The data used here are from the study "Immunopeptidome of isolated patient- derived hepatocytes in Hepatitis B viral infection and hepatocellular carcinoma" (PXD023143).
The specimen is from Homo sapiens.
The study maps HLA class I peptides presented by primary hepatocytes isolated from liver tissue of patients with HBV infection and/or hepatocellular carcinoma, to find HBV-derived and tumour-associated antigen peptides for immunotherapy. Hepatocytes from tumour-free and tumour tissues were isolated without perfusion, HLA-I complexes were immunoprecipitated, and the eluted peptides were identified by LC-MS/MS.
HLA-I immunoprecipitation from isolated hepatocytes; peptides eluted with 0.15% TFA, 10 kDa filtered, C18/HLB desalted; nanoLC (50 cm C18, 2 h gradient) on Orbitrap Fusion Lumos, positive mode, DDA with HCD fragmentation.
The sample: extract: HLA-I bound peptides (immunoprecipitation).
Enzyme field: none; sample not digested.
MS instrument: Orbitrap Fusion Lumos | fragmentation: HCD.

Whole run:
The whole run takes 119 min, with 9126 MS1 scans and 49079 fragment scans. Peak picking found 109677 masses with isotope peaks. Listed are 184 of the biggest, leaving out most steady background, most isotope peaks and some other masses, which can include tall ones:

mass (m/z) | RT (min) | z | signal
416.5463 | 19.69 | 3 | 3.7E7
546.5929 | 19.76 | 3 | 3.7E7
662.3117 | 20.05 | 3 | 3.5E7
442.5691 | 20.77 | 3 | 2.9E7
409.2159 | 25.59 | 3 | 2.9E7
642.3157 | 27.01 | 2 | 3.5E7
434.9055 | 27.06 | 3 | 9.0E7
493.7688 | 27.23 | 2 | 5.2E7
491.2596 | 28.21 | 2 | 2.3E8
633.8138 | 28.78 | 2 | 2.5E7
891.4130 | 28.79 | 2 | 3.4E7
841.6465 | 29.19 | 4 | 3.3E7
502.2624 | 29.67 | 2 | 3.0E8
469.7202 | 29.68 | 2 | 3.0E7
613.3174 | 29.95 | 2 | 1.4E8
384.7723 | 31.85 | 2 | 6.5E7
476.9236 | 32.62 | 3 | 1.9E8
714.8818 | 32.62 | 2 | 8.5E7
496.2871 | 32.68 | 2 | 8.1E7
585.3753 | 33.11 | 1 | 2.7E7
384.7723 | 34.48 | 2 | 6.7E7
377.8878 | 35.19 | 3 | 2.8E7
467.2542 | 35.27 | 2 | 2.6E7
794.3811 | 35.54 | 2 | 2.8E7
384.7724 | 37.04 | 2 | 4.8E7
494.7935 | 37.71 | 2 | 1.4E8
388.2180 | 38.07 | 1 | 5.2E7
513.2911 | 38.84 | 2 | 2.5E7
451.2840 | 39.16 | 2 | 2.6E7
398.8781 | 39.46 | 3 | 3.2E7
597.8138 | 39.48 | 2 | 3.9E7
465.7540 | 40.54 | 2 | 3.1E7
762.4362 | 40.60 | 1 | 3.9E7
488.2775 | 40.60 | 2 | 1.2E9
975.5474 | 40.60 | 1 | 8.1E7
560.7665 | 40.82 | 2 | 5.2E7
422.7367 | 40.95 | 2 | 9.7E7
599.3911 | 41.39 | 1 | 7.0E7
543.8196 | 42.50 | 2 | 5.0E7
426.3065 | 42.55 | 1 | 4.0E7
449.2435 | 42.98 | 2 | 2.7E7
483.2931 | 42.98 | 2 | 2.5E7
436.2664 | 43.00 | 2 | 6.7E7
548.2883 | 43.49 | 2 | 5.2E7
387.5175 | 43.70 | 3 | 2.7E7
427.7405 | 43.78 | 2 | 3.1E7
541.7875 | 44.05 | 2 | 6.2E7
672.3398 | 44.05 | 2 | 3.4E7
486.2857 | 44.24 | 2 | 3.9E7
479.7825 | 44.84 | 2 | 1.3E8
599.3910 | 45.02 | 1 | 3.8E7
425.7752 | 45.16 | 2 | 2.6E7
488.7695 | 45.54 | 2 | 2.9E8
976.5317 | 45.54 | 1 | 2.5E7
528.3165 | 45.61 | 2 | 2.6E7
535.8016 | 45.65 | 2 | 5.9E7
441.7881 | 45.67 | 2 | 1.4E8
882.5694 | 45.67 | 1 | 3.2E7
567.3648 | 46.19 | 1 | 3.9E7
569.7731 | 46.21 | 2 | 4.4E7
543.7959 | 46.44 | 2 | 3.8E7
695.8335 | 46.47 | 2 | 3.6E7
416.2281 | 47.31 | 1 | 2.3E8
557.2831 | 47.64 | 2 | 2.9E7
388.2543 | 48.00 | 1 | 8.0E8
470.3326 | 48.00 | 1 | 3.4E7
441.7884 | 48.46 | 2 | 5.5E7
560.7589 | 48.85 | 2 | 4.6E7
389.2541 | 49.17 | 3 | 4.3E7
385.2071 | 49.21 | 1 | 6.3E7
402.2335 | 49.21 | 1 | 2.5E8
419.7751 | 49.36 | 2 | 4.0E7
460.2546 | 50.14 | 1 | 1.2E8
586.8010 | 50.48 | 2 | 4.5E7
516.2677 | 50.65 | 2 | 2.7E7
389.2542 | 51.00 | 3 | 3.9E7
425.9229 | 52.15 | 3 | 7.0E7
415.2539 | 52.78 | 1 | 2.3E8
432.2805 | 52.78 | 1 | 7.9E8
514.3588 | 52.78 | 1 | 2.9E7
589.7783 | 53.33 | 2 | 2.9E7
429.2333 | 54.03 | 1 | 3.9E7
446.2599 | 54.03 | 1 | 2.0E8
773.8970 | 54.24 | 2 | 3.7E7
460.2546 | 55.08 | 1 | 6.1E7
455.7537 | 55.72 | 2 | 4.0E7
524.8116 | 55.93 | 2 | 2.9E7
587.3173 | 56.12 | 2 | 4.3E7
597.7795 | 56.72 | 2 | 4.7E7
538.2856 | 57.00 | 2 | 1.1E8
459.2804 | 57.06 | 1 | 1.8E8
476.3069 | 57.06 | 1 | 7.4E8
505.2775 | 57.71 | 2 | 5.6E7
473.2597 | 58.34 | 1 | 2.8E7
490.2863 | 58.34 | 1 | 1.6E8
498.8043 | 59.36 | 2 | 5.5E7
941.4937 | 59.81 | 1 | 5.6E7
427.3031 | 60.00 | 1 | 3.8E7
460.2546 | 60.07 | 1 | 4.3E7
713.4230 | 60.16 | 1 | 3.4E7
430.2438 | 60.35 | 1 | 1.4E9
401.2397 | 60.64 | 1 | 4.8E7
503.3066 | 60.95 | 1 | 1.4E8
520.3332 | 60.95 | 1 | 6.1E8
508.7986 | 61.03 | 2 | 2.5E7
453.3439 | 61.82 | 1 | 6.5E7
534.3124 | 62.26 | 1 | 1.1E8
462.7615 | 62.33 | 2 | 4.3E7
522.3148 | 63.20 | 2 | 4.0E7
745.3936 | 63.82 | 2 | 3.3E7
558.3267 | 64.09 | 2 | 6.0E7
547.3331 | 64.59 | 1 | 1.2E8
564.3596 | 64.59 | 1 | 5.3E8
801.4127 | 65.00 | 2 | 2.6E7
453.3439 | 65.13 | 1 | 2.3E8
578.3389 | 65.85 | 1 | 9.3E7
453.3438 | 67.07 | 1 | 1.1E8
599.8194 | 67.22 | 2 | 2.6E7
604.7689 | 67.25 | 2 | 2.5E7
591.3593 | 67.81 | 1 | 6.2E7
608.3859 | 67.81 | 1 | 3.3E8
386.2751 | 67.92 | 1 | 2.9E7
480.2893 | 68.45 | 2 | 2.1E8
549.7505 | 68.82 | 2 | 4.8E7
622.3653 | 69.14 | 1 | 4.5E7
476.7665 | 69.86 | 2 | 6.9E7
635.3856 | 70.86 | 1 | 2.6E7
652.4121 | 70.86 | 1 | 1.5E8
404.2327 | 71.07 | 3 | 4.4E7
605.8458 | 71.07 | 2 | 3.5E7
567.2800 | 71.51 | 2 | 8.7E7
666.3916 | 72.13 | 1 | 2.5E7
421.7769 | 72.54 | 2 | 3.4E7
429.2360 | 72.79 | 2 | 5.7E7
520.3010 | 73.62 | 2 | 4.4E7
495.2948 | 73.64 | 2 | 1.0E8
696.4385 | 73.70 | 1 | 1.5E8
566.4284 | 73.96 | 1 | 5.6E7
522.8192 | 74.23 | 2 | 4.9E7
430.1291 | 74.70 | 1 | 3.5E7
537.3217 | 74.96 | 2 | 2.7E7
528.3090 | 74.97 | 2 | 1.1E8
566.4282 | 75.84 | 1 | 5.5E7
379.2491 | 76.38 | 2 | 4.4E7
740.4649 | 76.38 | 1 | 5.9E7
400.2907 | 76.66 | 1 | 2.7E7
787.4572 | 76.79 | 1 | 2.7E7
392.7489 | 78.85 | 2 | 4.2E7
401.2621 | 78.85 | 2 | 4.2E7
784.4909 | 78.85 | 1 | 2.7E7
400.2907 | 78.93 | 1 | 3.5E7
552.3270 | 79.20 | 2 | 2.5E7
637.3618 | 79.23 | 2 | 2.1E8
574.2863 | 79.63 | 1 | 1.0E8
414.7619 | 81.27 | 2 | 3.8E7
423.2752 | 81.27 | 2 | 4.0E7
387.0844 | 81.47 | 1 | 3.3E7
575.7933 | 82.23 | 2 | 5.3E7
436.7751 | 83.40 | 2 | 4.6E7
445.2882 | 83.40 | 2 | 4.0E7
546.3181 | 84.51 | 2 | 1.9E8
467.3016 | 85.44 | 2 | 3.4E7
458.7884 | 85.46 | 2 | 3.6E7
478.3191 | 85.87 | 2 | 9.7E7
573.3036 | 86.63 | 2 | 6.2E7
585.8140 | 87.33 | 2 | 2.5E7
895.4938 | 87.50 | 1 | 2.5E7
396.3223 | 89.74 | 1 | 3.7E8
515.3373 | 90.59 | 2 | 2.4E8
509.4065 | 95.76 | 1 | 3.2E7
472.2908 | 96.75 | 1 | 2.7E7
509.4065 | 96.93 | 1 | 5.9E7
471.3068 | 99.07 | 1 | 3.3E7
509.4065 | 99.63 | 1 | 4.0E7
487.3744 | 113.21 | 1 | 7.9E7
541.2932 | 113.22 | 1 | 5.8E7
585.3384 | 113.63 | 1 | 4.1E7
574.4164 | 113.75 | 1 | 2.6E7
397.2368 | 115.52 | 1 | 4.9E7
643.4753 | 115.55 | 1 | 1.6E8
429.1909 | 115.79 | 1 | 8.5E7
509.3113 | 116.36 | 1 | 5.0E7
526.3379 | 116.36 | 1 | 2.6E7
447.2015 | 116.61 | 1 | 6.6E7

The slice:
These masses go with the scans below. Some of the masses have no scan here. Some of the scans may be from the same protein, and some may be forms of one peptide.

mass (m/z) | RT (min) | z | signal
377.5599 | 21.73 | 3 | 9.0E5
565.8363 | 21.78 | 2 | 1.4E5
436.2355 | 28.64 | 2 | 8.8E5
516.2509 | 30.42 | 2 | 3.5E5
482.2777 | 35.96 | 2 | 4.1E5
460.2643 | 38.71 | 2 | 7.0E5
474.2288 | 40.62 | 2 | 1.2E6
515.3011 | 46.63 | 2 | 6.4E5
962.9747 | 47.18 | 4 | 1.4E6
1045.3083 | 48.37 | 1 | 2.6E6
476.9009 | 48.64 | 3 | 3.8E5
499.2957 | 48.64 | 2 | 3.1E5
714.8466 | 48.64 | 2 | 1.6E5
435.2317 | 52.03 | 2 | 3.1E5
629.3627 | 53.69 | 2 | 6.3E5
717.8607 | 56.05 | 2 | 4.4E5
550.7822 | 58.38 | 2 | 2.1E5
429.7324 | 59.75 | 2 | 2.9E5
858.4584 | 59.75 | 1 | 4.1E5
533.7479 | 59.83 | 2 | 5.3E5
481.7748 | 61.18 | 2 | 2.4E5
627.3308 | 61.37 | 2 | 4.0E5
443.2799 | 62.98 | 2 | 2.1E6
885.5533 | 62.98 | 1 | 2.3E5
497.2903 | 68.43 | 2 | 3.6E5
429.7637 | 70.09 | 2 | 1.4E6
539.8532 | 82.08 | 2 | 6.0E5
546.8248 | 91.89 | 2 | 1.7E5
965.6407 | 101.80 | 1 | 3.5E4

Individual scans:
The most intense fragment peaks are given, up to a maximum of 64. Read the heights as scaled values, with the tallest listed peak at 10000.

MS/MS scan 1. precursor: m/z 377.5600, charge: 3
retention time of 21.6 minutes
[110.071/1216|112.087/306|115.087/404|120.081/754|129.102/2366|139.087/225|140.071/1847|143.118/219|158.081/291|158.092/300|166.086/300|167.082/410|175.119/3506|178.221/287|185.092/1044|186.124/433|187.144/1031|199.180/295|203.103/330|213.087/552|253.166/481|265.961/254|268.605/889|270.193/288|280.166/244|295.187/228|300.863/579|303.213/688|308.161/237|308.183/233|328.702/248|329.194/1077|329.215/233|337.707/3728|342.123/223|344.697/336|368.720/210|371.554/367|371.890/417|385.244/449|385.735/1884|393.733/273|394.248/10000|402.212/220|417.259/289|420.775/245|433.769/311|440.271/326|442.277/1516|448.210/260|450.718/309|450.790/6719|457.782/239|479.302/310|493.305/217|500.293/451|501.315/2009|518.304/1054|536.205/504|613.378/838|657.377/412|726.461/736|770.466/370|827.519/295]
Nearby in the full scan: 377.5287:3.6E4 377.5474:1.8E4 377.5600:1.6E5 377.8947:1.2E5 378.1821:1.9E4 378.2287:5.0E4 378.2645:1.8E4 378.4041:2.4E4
Peptide matches: {"ETILRTNKR": "99%"}
Ions assigned:
  175.119 y1
  303.213 y2
  417.259 y3
  518.304 y4
  337.707 y5^2
  394.248 y6^2
  450.790 y7^2
  300.863 y7^3
  501.315 y8^2
  158.092 y1-17
  500.293 y4-18
  657.377 y5-17
  328.702 y5-18^2
  329.194 y5-17^2
  770.466 y6-17
  385.244 y6-18^2
  385.735 y6-17^2
  442.277 y7-17^2
  213.087 b2-18
  203.103 a2
  371.554 precursor-18^3
  270.193 internal LR
  112.087 imm. R-17
  371.890 precursor-18^3 M+1

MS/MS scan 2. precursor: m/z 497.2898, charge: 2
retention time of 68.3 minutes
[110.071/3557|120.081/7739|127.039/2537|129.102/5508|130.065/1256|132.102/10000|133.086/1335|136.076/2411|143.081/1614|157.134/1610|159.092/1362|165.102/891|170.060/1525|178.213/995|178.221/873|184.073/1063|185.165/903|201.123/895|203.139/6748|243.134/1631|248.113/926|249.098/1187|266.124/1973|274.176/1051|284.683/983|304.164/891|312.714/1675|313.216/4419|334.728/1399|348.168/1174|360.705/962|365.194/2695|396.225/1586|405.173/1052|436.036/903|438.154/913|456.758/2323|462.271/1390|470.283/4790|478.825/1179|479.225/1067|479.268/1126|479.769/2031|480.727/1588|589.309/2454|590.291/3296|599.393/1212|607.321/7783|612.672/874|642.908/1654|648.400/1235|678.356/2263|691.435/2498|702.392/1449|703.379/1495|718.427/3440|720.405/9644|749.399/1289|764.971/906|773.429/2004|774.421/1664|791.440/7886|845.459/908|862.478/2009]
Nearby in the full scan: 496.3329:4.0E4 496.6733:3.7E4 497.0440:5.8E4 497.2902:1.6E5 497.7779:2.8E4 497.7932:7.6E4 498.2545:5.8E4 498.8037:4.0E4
Peptide matches: {"QHVLEIAAL": "99%"}
Ions assigned:
  132.102 y1
  203.139 y2
  274.176 y3
  266.124 b2
  365.194 b3
  607.321 b5
  304.164 b5^2
  720.405 b6
  360.705 b6^2
  791.440 b7
  396.225 b7^2
  862.478 b8
  248.113 b2-18
  249.098 b2-17
  348.168 b3-17
  589.309 b5-18
  590.291 b5-17
  702.392 b6-18
  703.379 b6-17
  773.429 b7-18
  774.421 b7-17
  845.459 b8-17
  143.081 internal AA
  243.134 internal LE
  110.071 imm. H

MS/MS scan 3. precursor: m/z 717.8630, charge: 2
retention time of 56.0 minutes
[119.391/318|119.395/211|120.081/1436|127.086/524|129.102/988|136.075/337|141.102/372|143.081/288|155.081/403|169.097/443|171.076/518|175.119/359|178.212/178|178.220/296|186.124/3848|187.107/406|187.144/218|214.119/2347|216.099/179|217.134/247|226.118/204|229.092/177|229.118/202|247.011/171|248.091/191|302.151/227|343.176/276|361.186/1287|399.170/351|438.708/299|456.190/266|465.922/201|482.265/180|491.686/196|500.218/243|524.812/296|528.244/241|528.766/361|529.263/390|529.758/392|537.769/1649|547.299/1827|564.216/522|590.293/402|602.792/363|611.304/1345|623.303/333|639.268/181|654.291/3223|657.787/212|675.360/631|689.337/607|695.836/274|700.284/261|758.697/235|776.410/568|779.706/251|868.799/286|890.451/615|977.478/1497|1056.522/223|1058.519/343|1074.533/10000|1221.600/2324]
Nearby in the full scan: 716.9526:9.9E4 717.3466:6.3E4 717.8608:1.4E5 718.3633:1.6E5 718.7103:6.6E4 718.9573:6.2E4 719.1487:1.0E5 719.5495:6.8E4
Peptide matches: {"NVFPSNTQPFQR": "98%"}
Ions assigned:
  175.119 y1
  547.299 y4
  675.360 y5
  776.410 y6
  890.451 y7
  977.478 y8
  1074.533 y9
  537.769 y9^2
  1221.600 y10
  611.304 y10^2
  214.119 b2
  361.186 b3
  1056.522 y9-18
  528.766 y9-18^2
  529.263 y9-17^2
  602.792 y10-17^2
  343.176 b3-18
  528.244 b5-17
  186.124 a2
  216.099 internal NT
  226.118 internal QP
  120.081 imm. F

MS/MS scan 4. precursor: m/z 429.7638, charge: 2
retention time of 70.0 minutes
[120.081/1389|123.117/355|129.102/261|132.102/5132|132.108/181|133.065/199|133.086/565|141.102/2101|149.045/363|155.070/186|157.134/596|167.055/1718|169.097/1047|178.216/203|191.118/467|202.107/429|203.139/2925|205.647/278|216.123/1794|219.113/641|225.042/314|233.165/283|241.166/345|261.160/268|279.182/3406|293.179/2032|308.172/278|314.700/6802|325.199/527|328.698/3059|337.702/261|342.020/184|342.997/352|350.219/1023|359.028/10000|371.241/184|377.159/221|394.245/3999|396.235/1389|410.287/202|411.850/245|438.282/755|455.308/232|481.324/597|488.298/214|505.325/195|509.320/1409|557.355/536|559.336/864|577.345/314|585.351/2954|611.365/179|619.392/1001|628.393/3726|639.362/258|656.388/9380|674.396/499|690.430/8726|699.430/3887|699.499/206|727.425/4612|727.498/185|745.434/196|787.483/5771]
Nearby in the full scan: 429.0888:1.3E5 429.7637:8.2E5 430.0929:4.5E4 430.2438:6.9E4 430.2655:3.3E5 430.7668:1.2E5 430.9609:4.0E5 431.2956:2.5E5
Peptide matches: {"APARLFAL": "95%"}
Ions assigned:
  132.102 y1
  203.139 y2
  619.392 y5
  690.430 y6
  787.483 y7
  394.245 y7^2
  169.097 b2
  396.235 b4
  509.320 b5
  656.388 b6
  328.698 b6^2
  727.425 b7
  639.362 b6-17
  141.102 a2
  481.324 a5
  628.393 a6
  699.430 a7
  191.118 internal FA-28
  219.113 internal FA
  233.165 internal LF-28
  261.160 internal LF
  325.199 internal PAR
  438.282 internal PARL
  488.298 internal ARLF
  585.351 internal PARLF
  120.081 imm. F

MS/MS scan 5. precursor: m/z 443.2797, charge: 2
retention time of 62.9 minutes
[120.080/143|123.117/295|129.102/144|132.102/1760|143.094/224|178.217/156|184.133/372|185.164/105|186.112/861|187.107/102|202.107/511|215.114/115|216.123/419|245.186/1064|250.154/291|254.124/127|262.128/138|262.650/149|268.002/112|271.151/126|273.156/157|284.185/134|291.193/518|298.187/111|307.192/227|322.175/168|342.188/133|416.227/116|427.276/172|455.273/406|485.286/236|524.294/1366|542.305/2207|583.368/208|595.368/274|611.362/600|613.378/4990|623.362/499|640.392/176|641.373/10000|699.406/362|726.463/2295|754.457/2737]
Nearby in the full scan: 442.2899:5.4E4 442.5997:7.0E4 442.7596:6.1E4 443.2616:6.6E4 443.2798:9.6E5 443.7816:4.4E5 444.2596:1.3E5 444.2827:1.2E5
Peptide matches: {"NRAISVIL": "99%"}
Ions assigned:
  132.102 y1
  245.186 y2
  271.151 b2
  342.188 b3
  455.273 b4
  542.305 b5
  641.373 b6
  754.457 b7
  254.124 b2-17
  524.294 b5-18
  262.650 b5-18^2
  623.362 b6-18
  427.276 a4
  613.378 a6
  726.463 a7
  187.107 internal SV

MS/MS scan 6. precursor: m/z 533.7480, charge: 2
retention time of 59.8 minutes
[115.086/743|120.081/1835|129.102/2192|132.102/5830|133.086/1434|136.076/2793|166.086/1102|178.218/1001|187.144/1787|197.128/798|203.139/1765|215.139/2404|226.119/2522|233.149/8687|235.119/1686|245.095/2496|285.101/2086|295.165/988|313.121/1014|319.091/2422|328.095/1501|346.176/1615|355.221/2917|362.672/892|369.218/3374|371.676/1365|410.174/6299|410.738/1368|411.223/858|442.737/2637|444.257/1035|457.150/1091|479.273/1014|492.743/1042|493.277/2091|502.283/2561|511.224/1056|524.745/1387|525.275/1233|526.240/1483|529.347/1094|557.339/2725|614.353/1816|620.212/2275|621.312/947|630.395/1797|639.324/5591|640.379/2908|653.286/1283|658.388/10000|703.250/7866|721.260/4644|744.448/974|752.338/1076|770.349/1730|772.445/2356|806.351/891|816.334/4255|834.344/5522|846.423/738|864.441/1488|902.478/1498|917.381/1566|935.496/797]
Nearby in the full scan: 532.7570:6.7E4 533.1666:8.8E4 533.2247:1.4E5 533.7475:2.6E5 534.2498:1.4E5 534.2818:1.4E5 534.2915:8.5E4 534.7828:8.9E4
Peptide matches: {"M[+15.9949]HGDYTLTL": "99%"}
Ions assigned:
  132.102 y1
  233.149 y2
  285.101 b2
  457.150 b4
  620.212 b5
  721.260 b6
  834.344 b7
  215.139 y2-18
  703.250 b6-18
  770.349 b7-64
  816.334 b7-18
  917.381 b8-18
  806.351 a7
  524.745 precursor-18^2
  136.076 imm. Y

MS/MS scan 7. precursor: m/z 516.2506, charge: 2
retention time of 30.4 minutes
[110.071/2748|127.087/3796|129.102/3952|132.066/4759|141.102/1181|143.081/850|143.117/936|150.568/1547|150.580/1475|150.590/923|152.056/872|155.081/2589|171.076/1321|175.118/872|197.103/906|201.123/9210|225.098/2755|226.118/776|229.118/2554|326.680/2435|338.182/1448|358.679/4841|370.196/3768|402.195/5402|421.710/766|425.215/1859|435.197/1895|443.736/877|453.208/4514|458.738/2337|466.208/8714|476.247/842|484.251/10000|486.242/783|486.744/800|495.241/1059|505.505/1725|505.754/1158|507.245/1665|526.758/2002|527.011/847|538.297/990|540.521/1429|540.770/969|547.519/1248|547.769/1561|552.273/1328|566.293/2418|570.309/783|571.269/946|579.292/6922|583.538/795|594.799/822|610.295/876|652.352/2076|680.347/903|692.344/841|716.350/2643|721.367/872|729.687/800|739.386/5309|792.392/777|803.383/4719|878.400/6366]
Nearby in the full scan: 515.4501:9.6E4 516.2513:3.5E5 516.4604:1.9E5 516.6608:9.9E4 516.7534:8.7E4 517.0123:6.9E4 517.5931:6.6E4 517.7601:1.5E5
Peptide matches: {"DISHIGSM[+15.9949]R": "99%"}
Ions assigned:
  175.118 y1
  466.208 y4
  579.292 y5
  716.350 y6
  358.679 y6^2
  803.383 y7
  402.195 y7^2
  458.738 y8^2
  229.118 b2
  453.208 b4
  566.293 b5
  652.352 y6-64
  326.680 y6-64^2
  739.386 y7-64
  370.196 y7-64^2
  435.197 b4-18
  201.123 a2
  425.215 a4
  538.297 a5
  484.251 precursor-64^2
  507.245 precursor-18^2
  197.103 internal SH-28
  225.098 internal SH
  338.182 internal ISH
  110.071 imm. H

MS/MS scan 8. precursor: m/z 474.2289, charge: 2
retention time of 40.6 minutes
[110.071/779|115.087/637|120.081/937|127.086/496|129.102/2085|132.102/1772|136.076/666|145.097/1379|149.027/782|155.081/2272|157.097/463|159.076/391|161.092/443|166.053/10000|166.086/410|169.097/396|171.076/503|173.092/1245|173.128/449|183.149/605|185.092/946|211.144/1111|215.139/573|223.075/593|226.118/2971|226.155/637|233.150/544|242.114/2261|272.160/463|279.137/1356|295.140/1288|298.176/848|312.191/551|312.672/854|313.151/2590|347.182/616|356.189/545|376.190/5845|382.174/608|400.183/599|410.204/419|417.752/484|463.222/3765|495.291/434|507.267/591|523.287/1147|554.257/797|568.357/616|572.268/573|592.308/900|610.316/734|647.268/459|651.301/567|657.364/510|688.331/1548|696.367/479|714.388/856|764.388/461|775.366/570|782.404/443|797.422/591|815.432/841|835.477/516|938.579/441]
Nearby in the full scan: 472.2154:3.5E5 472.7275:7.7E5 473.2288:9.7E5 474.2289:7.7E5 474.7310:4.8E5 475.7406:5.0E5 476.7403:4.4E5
Peptide matches: {"ATSPQSPLM[+15.9949]": "99%"}
Ions assigned:
  166.053 y1
  279.137 y2
  376.190 y3
  463.222 y4
  688.331 y6
  775.366 y7
  173.092 b2
  572.268 b6
  782.404 b8
  215.139 y2-64
  312.191 y3-64
  155.081 b2-18
  242.114 b3-18
  554.257 b6-18
  764.388 b8-18
  145.097 a2
  157.097 internal SP-28
  183.149 internal PL-28
  185.092 internal SP
  211.144 internal PL
  226.118 internal PQ
  295.140 internal SPQ-18
  298.176 internal SPL
  313.151 internal SPQ
  400.183 internal SPQS
  410.204 internal PQSP
  523.287 internal PQSPL

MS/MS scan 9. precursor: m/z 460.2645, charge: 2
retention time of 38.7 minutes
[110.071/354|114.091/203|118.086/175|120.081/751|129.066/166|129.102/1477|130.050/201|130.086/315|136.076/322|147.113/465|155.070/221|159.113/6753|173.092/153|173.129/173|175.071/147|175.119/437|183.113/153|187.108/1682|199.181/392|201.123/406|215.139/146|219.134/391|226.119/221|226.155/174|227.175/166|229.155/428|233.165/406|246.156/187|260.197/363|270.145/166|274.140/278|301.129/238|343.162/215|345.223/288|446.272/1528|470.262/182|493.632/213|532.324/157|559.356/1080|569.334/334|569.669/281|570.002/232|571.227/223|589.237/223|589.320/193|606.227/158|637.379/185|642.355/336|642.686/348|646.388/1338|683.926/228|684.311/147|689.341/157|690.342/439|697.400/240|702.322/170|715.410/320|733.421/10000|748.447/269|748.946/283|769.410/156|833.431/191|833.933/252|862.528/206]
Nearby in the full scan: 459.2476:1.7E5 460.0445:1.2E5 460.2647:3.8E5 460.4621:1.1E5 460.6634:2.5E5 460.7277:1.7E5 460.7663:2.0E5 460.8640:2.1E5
Peptide matches: {"SVSSLTVAR": "99%"}
Ions assigned:
  175.119 y1
  246.156 y2
  345.223 y3
  446.272 y4
  559.356 y5
  646.388 y6
  733.421 y7
  187.108 b2
  274.140 b3
  715.410 y7-18
  343.162 b4-18
  159.113 a2
  173.129 internal SL-28
  175.071 internal SS
  183.113 internal SL-18
  201.123 internal SL
  215.139 internal LT

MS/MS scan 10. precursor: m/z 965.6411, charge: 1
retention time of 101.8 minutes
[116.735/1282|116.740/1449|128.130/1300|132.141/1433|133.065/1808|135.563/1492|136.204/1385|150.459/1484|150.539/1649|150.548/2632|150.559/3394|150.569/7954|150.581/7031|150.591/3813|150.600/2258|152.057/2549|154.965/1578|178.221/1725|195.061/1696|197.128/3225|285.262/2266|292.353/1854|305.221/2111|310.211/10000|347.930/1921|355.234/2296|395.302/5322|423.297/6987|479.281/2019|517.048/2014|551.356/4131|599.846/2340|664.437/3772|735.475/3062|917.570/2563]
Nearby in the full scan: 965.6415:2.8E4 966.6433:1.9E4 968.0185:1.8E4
Peptide matches: {"VPLLQIGLL": "45%", "IPVLLQAVL": "45%"}
The fragments do not clearly separate these candidates.
Ions assigned (first sequence):
  197.128 b2
  310.211 b3
  423.297 b4
  551.356 b5
  664.437 b6
  395.302 a4
  355.234 internal LLQ

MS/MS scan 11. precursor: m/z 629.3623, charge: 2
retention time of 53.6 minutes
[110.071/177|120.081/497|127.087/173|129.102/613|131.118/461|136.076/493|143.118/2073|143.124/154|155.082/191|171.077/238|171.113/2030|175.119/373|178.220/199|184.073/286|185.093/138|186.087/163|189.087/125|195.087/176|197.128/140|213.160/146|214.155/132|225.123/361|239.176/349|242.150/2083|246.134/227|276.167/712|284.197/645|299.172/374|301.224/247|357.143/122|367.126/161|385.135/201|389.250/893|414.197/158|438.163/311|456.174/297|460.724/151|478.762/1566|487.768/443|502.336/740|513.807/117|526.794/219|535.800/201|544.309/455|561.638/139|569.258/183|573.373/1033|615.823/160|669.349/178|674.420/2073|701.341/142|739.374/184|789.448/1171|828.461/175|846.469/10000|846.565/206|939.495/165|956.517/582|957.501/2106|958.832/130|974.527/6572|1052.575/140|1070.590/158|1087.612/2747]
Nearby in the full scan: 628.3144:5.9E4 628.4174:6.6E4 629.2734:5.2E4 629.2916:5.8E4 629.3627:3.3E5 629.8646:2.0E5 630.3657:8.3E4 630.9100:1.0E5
Peptide matches: {"AVIQGDTALITR": "99%"}
Ions assigned:
  175.119 y1
  276.167 y2
  389.250 y3
  502.336 y4
  573.373 y5
  674.420 y6
  789.448 y7
  846.469 y8
  974.527 y9
  487.768 y9^2
  1087.612 y10
  544.309 y10^2
  171.113 b2
  284.197 b3
  828.461 y8-18
  956.517 y9-18
  957.501 y9-17
  478.762 y9-18^2
  1070.590 y10-17
  535.800 y10-17^2
  143.118 a2
  186.087 internal QG
  213.160 internal VI
  214.155 internal IQ-28
  242.150 internal IQ
  299.172 internal IQG
  414.197 internal IQGD

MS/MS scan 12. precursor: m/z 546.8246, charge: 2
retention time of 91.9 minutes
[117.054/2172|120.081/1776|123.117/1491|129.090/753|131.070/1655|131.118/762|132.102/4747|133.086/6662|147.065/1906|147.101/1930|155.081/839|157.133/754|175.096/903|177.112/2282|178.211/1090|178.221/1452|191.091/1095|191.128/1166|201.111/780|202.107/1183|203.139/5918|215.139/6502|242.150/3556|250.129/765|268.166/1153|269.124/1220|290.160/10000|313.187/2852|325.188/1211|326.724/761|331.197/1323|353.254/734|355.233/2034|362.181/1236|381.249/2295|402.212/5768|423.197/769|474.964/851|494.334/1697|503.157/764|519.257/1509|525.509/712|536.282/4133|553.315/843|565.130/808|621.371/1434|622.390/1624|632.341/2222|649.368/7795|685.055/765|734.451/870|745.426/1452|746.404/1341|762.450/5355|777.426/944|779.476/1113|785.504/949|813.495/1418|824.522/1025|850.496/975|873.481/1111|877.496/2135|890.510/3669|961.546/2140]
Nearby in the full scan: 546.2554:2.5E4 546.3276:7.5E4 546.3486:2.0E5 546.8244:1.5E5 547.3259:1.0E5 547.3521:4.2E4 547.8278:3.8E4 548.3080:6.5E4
Peptide matches: {"GPNPGLILQAL": "99%"}
Ions assigned:
  132.102 y1
  203.139 y2
  331.197 y3
  824.522 y8
  155.081 b2
  269.124 b3
  423.197 b5
  536.282 b6
  649.368 b7
  762.450 b8
  890.510 b9
  961.546 b10
  313.187 y3-18
  519.257 b6-17
  632.341 b7-17
  745.426 b8-17
  873.481 b9-17
  621.371 a7
  734.451 a8
  268.166 internal PGL
  355.233 internal ILQ
  381.249 internal PGLI
  494.334 internal PGLIL
  622.390 internal PGLILQ

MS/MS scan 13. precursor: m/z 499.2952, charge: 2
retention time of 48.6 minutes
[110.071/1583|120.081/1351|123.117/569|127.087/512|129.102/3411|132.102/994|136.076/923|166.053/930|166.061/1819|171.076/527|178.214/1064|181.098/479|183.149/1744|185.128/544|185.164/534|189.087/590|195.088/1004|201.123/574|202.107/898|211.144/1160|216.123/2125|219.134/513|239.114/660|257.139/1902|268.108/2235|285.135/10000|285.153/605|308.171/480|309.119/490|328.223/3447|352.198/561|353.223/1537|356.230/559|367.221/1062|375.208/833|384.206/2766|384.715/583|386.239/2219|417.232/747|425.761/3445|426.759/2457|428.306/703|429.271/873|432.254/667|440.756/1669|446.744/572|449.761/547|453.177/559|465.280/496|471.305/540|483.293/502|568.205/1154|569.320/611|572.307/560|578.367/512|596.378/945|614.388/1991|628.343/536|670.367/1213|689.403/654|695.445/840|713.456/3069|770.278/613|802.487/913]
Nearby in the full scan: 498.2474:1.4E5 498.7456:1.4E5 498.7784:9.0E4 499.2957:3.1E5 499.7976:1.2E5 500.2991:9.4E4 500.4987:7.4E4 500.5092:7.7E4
Peptide matches: {"FHVGKTPIV": "99%"}
Ions assigned:
  328.223 y3
  429.271 y4
  614.388 y6
  713.456 y7
  425.761 y8^2
  285.135 b2
  384.206 b3
  569.320 b5
  670.367 b6
  440.756 b8^2
  596.378 y6-18
  695.445 y7-18
  375.208 b7-18^2
  257.139 a2
  183.149 internal PI-28
  211.144 internal PI
  386.239 internal VGKT
  110.071 imm. H
  120.081 imm. F

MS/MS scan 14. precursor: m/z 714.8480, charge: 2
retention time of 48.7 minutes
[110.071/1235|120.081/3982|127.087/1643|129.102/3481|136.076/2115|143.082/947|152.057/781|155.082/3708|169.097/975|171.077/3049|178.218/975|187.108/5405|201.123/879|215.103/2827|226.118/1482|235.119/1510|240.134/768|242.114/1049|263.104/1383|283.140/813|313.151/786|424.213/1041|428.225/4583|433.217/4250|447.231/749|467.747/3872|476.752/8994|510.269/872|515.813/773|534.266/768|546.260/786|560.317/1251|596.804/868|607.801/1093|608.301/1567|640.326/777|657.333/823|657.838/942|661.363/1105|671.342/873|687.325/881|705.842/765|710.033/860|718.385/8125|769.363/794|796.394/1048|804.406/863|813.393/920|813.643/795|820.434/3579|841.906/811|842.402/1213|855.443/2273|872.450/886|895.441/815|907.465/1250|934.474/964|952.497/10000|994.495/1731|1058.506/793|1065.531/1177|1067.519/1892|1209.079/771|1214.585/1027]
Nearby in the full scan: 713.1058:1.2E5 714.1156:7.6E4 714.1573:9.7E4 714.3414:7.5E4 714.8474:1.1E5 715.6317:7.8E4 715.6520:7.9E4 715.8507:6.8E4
Peptide matches: {"DVFDPHGTLSGGAR": "99%"}
Ions assigned:
  447.231 y5
  560.317 y6
  661.363 y7
  718.385 y8
  855.443 y9
  428.225 y9^2
  952.497 y10
  476.752 y10^2
  1067.519 y11
  534.266 y11^2
  1214.585 y12
  607.801 y12^2
  657.333 y13^2
  215.103 b2
  467.747 y10-18^2
  187.108 a2
  705.842 precursor-18^2
  201.123 internal LS
  235.119 internal PH
  263.104 internal FD
  110.071 imm. H
  120.081 imm. F
  608.301 y12^2 M+1
  657.838 y13^2 M+1

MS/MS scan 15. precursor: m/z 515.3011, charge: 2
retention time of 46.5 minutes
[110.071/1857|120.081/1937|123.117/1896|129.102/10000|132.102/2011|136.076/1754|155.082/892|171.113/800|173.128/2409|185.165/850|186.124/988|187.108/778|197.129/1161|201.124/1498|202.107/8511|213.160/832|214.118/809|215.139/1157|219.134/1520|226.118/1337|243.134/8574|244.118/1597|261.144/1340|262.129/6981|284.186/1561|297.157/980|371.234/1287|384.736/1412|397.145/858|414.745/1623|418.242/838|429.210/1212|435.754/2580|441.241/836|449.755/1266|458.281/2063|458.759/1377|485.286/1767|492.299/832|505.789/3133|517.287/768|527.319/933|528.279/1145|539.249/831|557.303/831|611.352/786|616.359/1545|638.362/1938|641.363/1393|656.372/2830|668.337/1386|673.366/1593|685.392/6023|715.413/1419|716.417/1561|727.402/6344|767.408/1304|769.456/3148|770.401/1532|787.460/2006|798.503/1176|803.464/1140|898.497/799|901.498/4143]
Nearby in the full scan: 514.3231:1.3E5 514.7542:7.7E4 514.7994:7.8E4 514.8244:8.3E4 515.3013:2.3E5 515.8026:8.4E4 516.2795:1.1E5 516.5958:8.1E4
Peptide matches: {"KNADKVLEL": "99%"}
Ions assigned:
  132.102 y1
  261.144 y2
  716.417 y6
  787.460 y7
  901.498 y8
  429.210 b4
  557.303 b5
  656.372 b6
  769.456 b7
  898.497 b8
  449.755 b8^2
  243.134 y2-18
  226.118 b2-17
  297.157 b3-17
  638.362 b6-18
  441.241 b8-17^2

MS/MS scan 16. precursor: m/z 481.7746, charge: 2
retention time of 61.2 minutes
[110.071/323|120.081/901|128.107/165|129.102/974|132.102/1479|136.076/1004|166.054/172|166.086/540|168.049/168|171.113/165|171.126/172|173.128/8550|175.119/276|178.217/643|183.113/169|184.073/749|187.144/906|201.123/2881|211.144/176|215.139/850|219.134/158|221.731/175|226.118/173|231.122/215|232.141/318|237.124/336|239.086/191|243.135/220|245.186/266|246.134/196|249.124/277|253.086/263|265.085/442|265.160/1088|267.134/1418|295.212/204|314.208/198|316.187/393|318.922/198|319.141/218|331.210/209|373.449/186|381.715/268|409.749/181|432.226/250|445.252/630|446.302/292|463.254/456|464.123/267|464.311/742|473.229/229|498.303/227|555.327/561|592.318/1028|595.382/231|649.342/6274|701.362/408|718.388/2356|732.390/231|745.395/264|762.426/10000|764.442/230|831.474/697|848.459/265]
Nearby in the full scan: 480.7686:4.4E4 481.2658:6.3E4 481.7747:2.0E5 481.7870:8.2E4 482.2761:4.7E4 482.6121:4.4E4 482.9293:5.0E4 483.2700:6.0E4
Peptide matches: {"TVLGFNVGR": "99%"}
Ions assigned:
  175.119 y1
  232.141 y2
  331.210 y3
  445.252 y4
  592.318 y5
  649.342 y6
  762.426 y7
  381.715 y7^2
  201.123 b2
  314.208 b3
  745.395 y7-17
  183.113 b2-18
  173.128 a2
  171.113 internal LG
  319.141 internal GFN
  432.226 internal LGFN
  120.081 imm. F

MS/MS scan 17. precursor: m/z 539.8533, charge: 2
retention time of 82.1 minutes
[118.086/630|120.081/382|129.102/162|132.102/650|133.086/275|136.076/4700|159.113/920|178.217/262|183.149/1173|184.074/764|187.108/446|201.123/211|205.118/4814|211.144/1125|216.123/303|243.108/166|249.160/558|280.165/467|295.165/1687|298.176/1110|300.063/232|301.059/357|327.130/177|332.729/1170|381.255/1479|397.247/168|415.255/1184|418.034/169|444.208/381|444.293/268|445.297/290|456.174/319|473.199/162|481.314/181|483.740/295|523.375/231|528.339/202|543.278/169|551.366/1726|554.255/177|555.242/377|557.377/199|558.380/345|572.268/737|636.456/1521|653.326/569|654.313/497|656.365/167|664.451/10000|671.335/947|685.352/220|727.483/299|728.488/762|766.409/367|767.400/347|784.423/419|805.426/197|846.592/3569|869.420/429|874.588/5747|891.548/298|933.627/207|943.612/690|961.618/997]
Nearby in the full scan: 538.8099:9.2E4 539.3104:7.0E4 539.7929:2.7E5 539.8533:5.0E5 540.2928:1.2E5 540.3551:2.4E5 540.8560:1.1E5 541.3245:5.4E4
Peptide matches: {"RPIAILPISV": "99%"}
Ions assigned:
  118.086 y1
  205.118 y2
  415.255 y4
  528.339 y5
  551.366 b5
  664.451 b6
  332.729 b6^2
  381.255 b7^2
  874.588 b8
  961.618 b9
  481.314 b9^2
  187.108 y2-18
  397.247 y4-18
  943.612 b9-18
  523.375 a5
  636.456 a6
  846.592 a8
  933.627 a9
  183.149 internal PI-28
  201.123 internal IS
  211.144 internal PI
  280.165 internal PIS-18
  298.176 internal PIS

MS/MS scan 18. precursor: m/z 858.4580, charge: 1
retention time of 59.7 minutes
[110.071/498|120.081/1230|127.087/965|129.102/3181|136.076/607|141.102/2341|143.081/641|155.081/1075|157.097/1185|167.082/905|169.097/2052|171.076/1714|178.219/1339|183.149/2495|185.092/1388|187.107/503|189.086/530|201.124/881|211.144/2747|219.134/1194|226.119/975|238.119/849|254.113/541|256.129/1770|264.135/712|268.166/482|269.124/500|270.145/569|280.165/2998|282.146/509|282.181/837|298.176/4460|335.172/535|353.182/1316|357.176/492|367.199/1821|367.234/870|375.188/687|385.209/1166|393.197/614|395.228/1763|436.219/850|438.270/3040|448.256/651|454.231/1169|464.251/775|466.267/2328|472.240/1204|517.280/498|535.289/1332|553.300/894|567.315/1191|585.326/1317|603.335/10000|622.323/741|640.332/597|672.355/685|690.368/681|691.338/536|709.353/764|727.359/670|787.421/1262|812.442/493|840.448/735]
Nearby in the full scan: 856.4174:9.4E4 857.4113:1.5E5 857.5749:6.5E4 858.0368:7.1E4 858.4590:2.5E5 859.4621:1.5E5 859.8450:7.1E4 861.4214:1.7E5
Peptide matches: {"APSPLSSSL": "99%"}
Ions assigned:
  219.134 y2
  393.197 y4
  603.335 y6
  690.368 y7
  787.421 y8
  169.097 b2
  256.129 b3
  353.182 b4
  466.267 b5
  553.300 b6
  640.332 b7
  727.359 b8
  201.124 y2-18
  375.188 y4-18
  585.326 y6-18
  672.355 y7-18
  335.172 b4-18
  448.256 b5-18
  535.289 b6-18
  622.323 b7-18
  709.353 b8-18
  141.102 a2
  438.270 a5
  840.448 precursor-18
  264.135 internal PSP-18
  280.165 internal SPL-18
  282.146 internal PSP
  298.176 internal SPL
  385.209 internal SPLS
  395.228 internal PSPL
  472.240 internal PLSSS

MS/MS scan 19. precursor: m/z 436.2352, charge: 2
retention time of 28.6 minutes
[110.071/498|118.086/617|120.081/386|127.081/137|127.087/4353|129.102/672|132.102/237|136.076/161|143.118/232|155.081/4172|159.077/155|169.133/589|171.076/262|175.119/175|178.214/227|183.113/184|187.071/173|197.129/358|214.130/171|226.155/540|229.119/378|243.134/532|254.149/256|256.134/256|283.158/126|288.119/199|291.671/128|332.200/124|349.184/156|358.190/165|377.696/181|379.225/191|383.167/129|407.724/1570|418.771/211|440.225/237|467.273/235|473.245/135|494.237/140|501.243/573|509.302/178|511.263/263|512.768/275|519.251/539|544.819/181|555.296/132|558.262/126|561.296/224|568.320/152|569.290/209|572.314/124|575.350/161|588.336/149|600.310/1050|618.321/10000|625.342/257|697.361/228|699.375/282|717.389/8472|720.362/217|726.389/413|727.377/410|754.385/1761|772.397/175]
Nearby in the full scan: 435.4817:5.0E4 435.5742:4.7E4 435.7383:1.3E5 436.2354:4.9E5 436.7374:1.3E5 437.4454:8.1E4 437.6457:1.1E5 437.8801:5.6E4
Peptide matches: {"GPVGRTGEV": "99%"}
Ions assigned:
  118.086 y1
  561.296 y5
  618.321 y6
  717.389 y7
  407.724 y8^2
  155.081 b2
  254.149 b3
  467.273 b5
  568.320 b6
  625.342 b7
  754.385 b8
  377.696 b8^2
  229.119 y2-18
  600.310 y6-18
  699.375 y7-18
  127.087 a2
  226.155 a3
  726.389 a8
  159.077 internal TG
  169.133 internal PV-28
  187.071 internal GE
  197.129 internal PV
  214.130 internal GR
  288.119 internal TGE

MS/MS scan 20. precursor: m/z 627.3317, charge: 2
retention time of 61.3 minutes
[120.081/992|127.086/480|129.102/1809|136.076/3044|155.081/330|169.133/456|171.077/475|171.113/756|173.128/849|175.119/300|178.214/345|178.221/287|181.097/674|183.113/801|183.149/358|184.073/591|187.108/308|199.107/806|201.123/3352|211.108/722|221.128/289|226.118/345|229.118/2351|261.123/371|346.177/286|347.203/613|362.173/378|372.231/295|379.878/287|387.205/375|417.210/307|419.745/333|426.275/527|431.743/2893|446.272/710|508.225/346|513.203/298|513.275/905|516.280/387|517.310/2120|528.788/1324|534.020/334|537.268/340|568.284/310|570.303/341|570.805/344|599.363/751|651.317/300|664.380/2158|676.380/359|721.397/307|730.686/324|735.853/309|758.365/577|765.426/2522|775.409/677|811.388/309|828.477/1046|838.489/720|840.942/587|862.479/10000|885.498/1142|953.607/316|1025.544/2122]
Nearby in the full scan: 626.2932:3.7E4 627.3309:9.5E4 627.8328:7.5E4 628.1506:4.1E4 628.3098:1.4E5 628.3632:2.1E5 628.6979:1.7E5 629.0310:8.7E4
Peptide matches: {"EVYPTFAVTAR": "99%"}
Ions assigned:
  175.119 y1
  347.203 y3
  446.272 y4
  517.310 y5
  664.380 y6
  765.426 y7
  862.479 y8
  431.743 y8^2
  1025.544 y9
  513.275 y9^2
  229.118 b2
  211.108 b2-18
  201.123 a2
  171.113 internal AV
  181.097 internal PT-18
  199.107 internal PT
  261.123 internal YP
  346.177 internal PTF
  362.173 internal YPT
  516.280 internal PTFAV
  120.081 imm. F
  136.076 imm. Y

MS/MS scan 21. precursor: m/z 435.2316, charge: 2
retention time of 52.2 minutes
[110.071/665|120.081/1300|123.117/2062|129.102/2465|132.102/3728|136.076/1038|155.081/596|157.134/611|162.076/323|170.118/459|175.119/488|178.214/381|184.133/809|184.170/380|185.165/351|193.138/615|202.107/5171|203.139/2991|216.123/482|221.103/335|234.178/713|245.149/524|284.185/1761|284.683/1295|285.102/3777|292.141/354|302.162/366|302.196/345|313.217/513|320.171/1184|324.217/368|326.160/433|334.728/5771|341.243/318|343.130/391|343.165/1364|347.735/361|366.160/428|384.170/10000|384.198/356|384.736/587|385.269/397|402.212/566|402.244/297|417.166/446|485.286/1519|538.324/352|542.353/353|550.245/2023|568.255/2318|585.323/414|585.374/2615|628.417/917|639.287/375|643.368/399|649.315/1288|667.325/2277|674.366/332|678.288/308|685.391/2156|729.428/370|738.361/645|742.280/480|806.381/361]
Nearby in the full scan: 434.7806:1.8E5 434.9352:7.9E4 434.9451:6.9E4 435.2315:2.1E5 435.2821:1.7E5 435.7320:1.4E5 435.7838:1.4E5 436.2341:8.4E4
Peptide matches: {"M[+15.9949]HVPSVAL": "99%"}
Ions assigned:
  132.102 y1
  203.139 y2
  285.102 b2
  384.170 b3
  568.255 b5
  667.325 b6
  738.361 b7
  221.103 b2-64
  320.171 b3-64
  366.160 b3-18
  550.245 b5-18
  649.315 b6-18
  674.366 b7-64
  110.071 imm. H

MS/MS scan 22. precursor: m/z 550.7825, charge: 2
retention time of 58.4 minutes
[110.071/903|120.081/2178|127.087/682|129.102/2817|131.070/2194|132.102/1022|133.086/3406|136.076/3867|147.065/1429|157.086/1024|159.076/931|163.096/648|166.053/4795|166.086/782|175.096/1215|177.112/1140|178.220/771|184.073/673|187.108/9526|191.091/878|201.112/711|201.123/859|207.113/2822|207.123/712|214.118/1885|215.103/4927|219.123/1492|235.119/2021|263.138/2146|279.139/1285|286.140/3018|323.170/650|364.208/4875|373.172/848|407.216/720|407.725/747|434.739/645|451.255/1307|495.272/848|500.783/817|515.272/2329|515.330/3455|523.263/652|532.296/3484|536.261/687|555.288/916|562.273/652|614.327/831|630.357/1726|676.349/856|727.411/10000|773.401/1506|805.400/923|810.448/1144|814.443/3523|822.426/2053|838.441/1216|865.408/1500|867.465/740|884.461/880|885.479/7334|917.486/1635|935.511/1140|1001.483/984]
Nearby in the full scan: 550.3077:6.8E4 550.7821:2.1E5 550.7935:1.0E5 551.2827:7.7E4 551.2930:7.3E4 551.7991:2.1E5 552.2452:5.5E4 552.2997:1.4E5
Peptide matches: {"VNNPHFLIM[+15.9949]": "99%"}
Ions assigned:
  166.053 y1
  279.139 y2
  676.349 y5
  773.401 y6
  1001.483 y8
  214.118 b2
  562.273 b5
  822.426 b7
  935.511 b8
  805.400 b7-17
  110.071 imm. H
  120.081 imm. F

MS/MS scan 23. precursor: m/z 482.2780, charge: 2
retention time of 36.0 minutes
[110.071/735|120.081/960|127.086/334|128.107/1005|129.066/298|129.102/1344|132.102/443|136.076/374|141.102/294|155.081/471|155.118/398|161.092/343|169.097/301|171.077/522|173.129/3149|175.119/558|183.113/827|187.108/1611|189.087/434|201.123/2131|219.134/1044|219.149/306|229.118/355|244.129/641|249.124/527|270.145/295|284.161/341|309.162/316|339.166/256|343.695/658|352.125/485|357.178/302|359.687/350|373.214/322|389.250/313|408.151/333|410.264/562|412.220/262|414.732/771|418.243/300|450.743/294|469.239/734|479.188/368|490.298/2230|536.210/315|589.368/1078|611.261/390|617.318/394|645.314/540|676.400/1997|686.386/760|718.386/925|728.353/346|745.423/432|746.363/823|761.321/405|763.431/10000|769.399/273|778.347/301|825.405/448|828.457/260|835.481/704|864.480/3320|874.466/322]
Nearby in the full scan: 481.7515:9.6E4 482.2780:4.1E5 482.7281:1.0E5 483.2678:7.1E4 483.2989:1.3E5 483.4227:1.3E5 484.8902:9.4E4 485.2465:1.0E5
Peptide matches: {"VTSSVTTLR": "99%"}
Ions assigned:
  175.119 y1
  389.250 y3
  490.298 y4
  589.368 y5
  676.400 y6
  763.431 y7
  864.480 y8
  201.123 b2
  745.423 y7-18
  373.214 y7-18^2
  183.113 b2-18
  270.145 b3-18
  357.178 b4-18
  173.129 a2
  161.092 internal TS-28
  169.097 internal SV-18
  171.077 internal TS-18
  187.108 internal SV
  189.087 internal TS

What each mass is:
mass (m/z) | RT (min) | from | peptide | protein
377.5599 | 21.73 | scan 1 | ETILRTNKR | SH3KBP1
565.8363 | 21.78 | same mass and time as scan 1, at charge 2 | ETILRTNKR | SH3KBP1
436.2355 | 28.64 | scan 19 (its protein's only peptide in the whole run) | GPVGRTGEV | COL1A2 (rests on one peptide)
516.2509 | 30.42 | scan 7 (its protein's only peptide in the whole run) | DISHIGSM[+15.9949]R | MACROH2A2 (rests on one peptide)
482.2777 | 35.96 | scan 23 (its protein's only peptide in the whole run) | VTSSVTTLR | HFE (rests on one peptide)
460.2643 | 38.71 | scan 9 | SVSSLTVAR | WDFY3
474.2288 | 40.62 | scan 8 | ATSPQSPLM[+15.9949] | HBP1
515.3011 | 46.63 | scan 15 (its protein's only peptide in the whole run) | KNADKVLEL | NUP93 (rests on one peptide)
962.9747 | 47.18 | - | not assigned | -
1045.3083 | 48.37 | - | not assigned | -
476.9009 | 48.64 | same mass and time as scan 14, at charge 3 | DVFDPHGTLSGGAR | SMC2
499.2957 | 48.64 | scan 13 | FHVGKTPIV | AHSG of Bos taurus, a contaminant
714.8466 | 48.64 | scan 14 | DVFDPHGTLSGGAR | SMC2
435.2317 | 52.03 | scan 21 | M[+15.9949]HVPSVAL | PIK3CD
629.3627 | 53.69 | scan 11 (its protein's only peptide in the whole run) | AVIQGDTALITR | DDAH2 (rests on one peptide)
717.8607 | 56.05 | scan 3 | NVFPSNTQPFQR | WDFY3
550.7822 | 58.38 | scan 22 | VNNPHFLIM[+15.9949] | SMC2
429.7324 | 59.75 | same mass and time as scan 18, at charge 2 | APSPLSSSL | SH3KBP1
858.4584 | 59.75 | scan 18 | APSPLSSSL | SH3KBP1
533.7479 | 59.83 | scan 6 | M[+15.9949]HGDYTLTL | PIK3R1
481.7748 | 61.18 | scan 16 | TVLGFNVGR | WDFY3
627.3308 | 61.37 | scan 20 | EVYPTFAVTAR | A1CF
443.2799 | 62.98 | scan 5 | NRAISVIL | HBP1
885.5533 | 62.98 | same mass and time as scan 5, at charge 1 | NRAISVIL | HBP1
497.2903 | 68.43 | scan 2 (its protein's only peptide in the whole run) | QHVLEIAAL | ULK1 (rests on one peptide)
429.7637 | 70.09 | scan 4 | APARLFAL | SDC4
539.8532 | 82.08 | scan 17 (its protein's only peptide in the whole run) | RPIAILPISV | DNAJC22 (rests on one peptide)
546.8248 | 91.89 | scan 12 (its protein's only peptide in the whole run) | GPNPGLILQAL | DICER1 (rests on one peptide)
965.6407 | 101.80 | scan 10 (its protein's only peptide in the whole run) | VPLLQIGLL (only a guess) | CACNA1E (or a close relative), if the peptide is right (rests on one peptide)

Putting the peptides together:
- Scans 1 and 18: 2 peptides of SH3 domain-containing kinase-binding protein 1 (SH3KBP1, Q96B97). These scans cover residues 87-95 and 570-578 of its 665 residues.
- Scans 3, 9 and 16: 3 peptides of WD repeat and FYVE domain-containing protein 3 (WDFY3, Q8IZQ1). These scans cover residues 735-746, 1330-1338 and 1727-1735 of its 3526 residues.
- Scans 5 and 8: 2 peptides of HMG box-containing protein 1 (HBP1, O60381). These scans cover residues 118-126 and 461-468 of its 514 residues.
- Scans 14 and 22: 2 peptides of Structural maintenance of chromosomes protein 2 (SMC2, O95347). These scans cover residues 138-146 and 655-668 of its 1197 residues.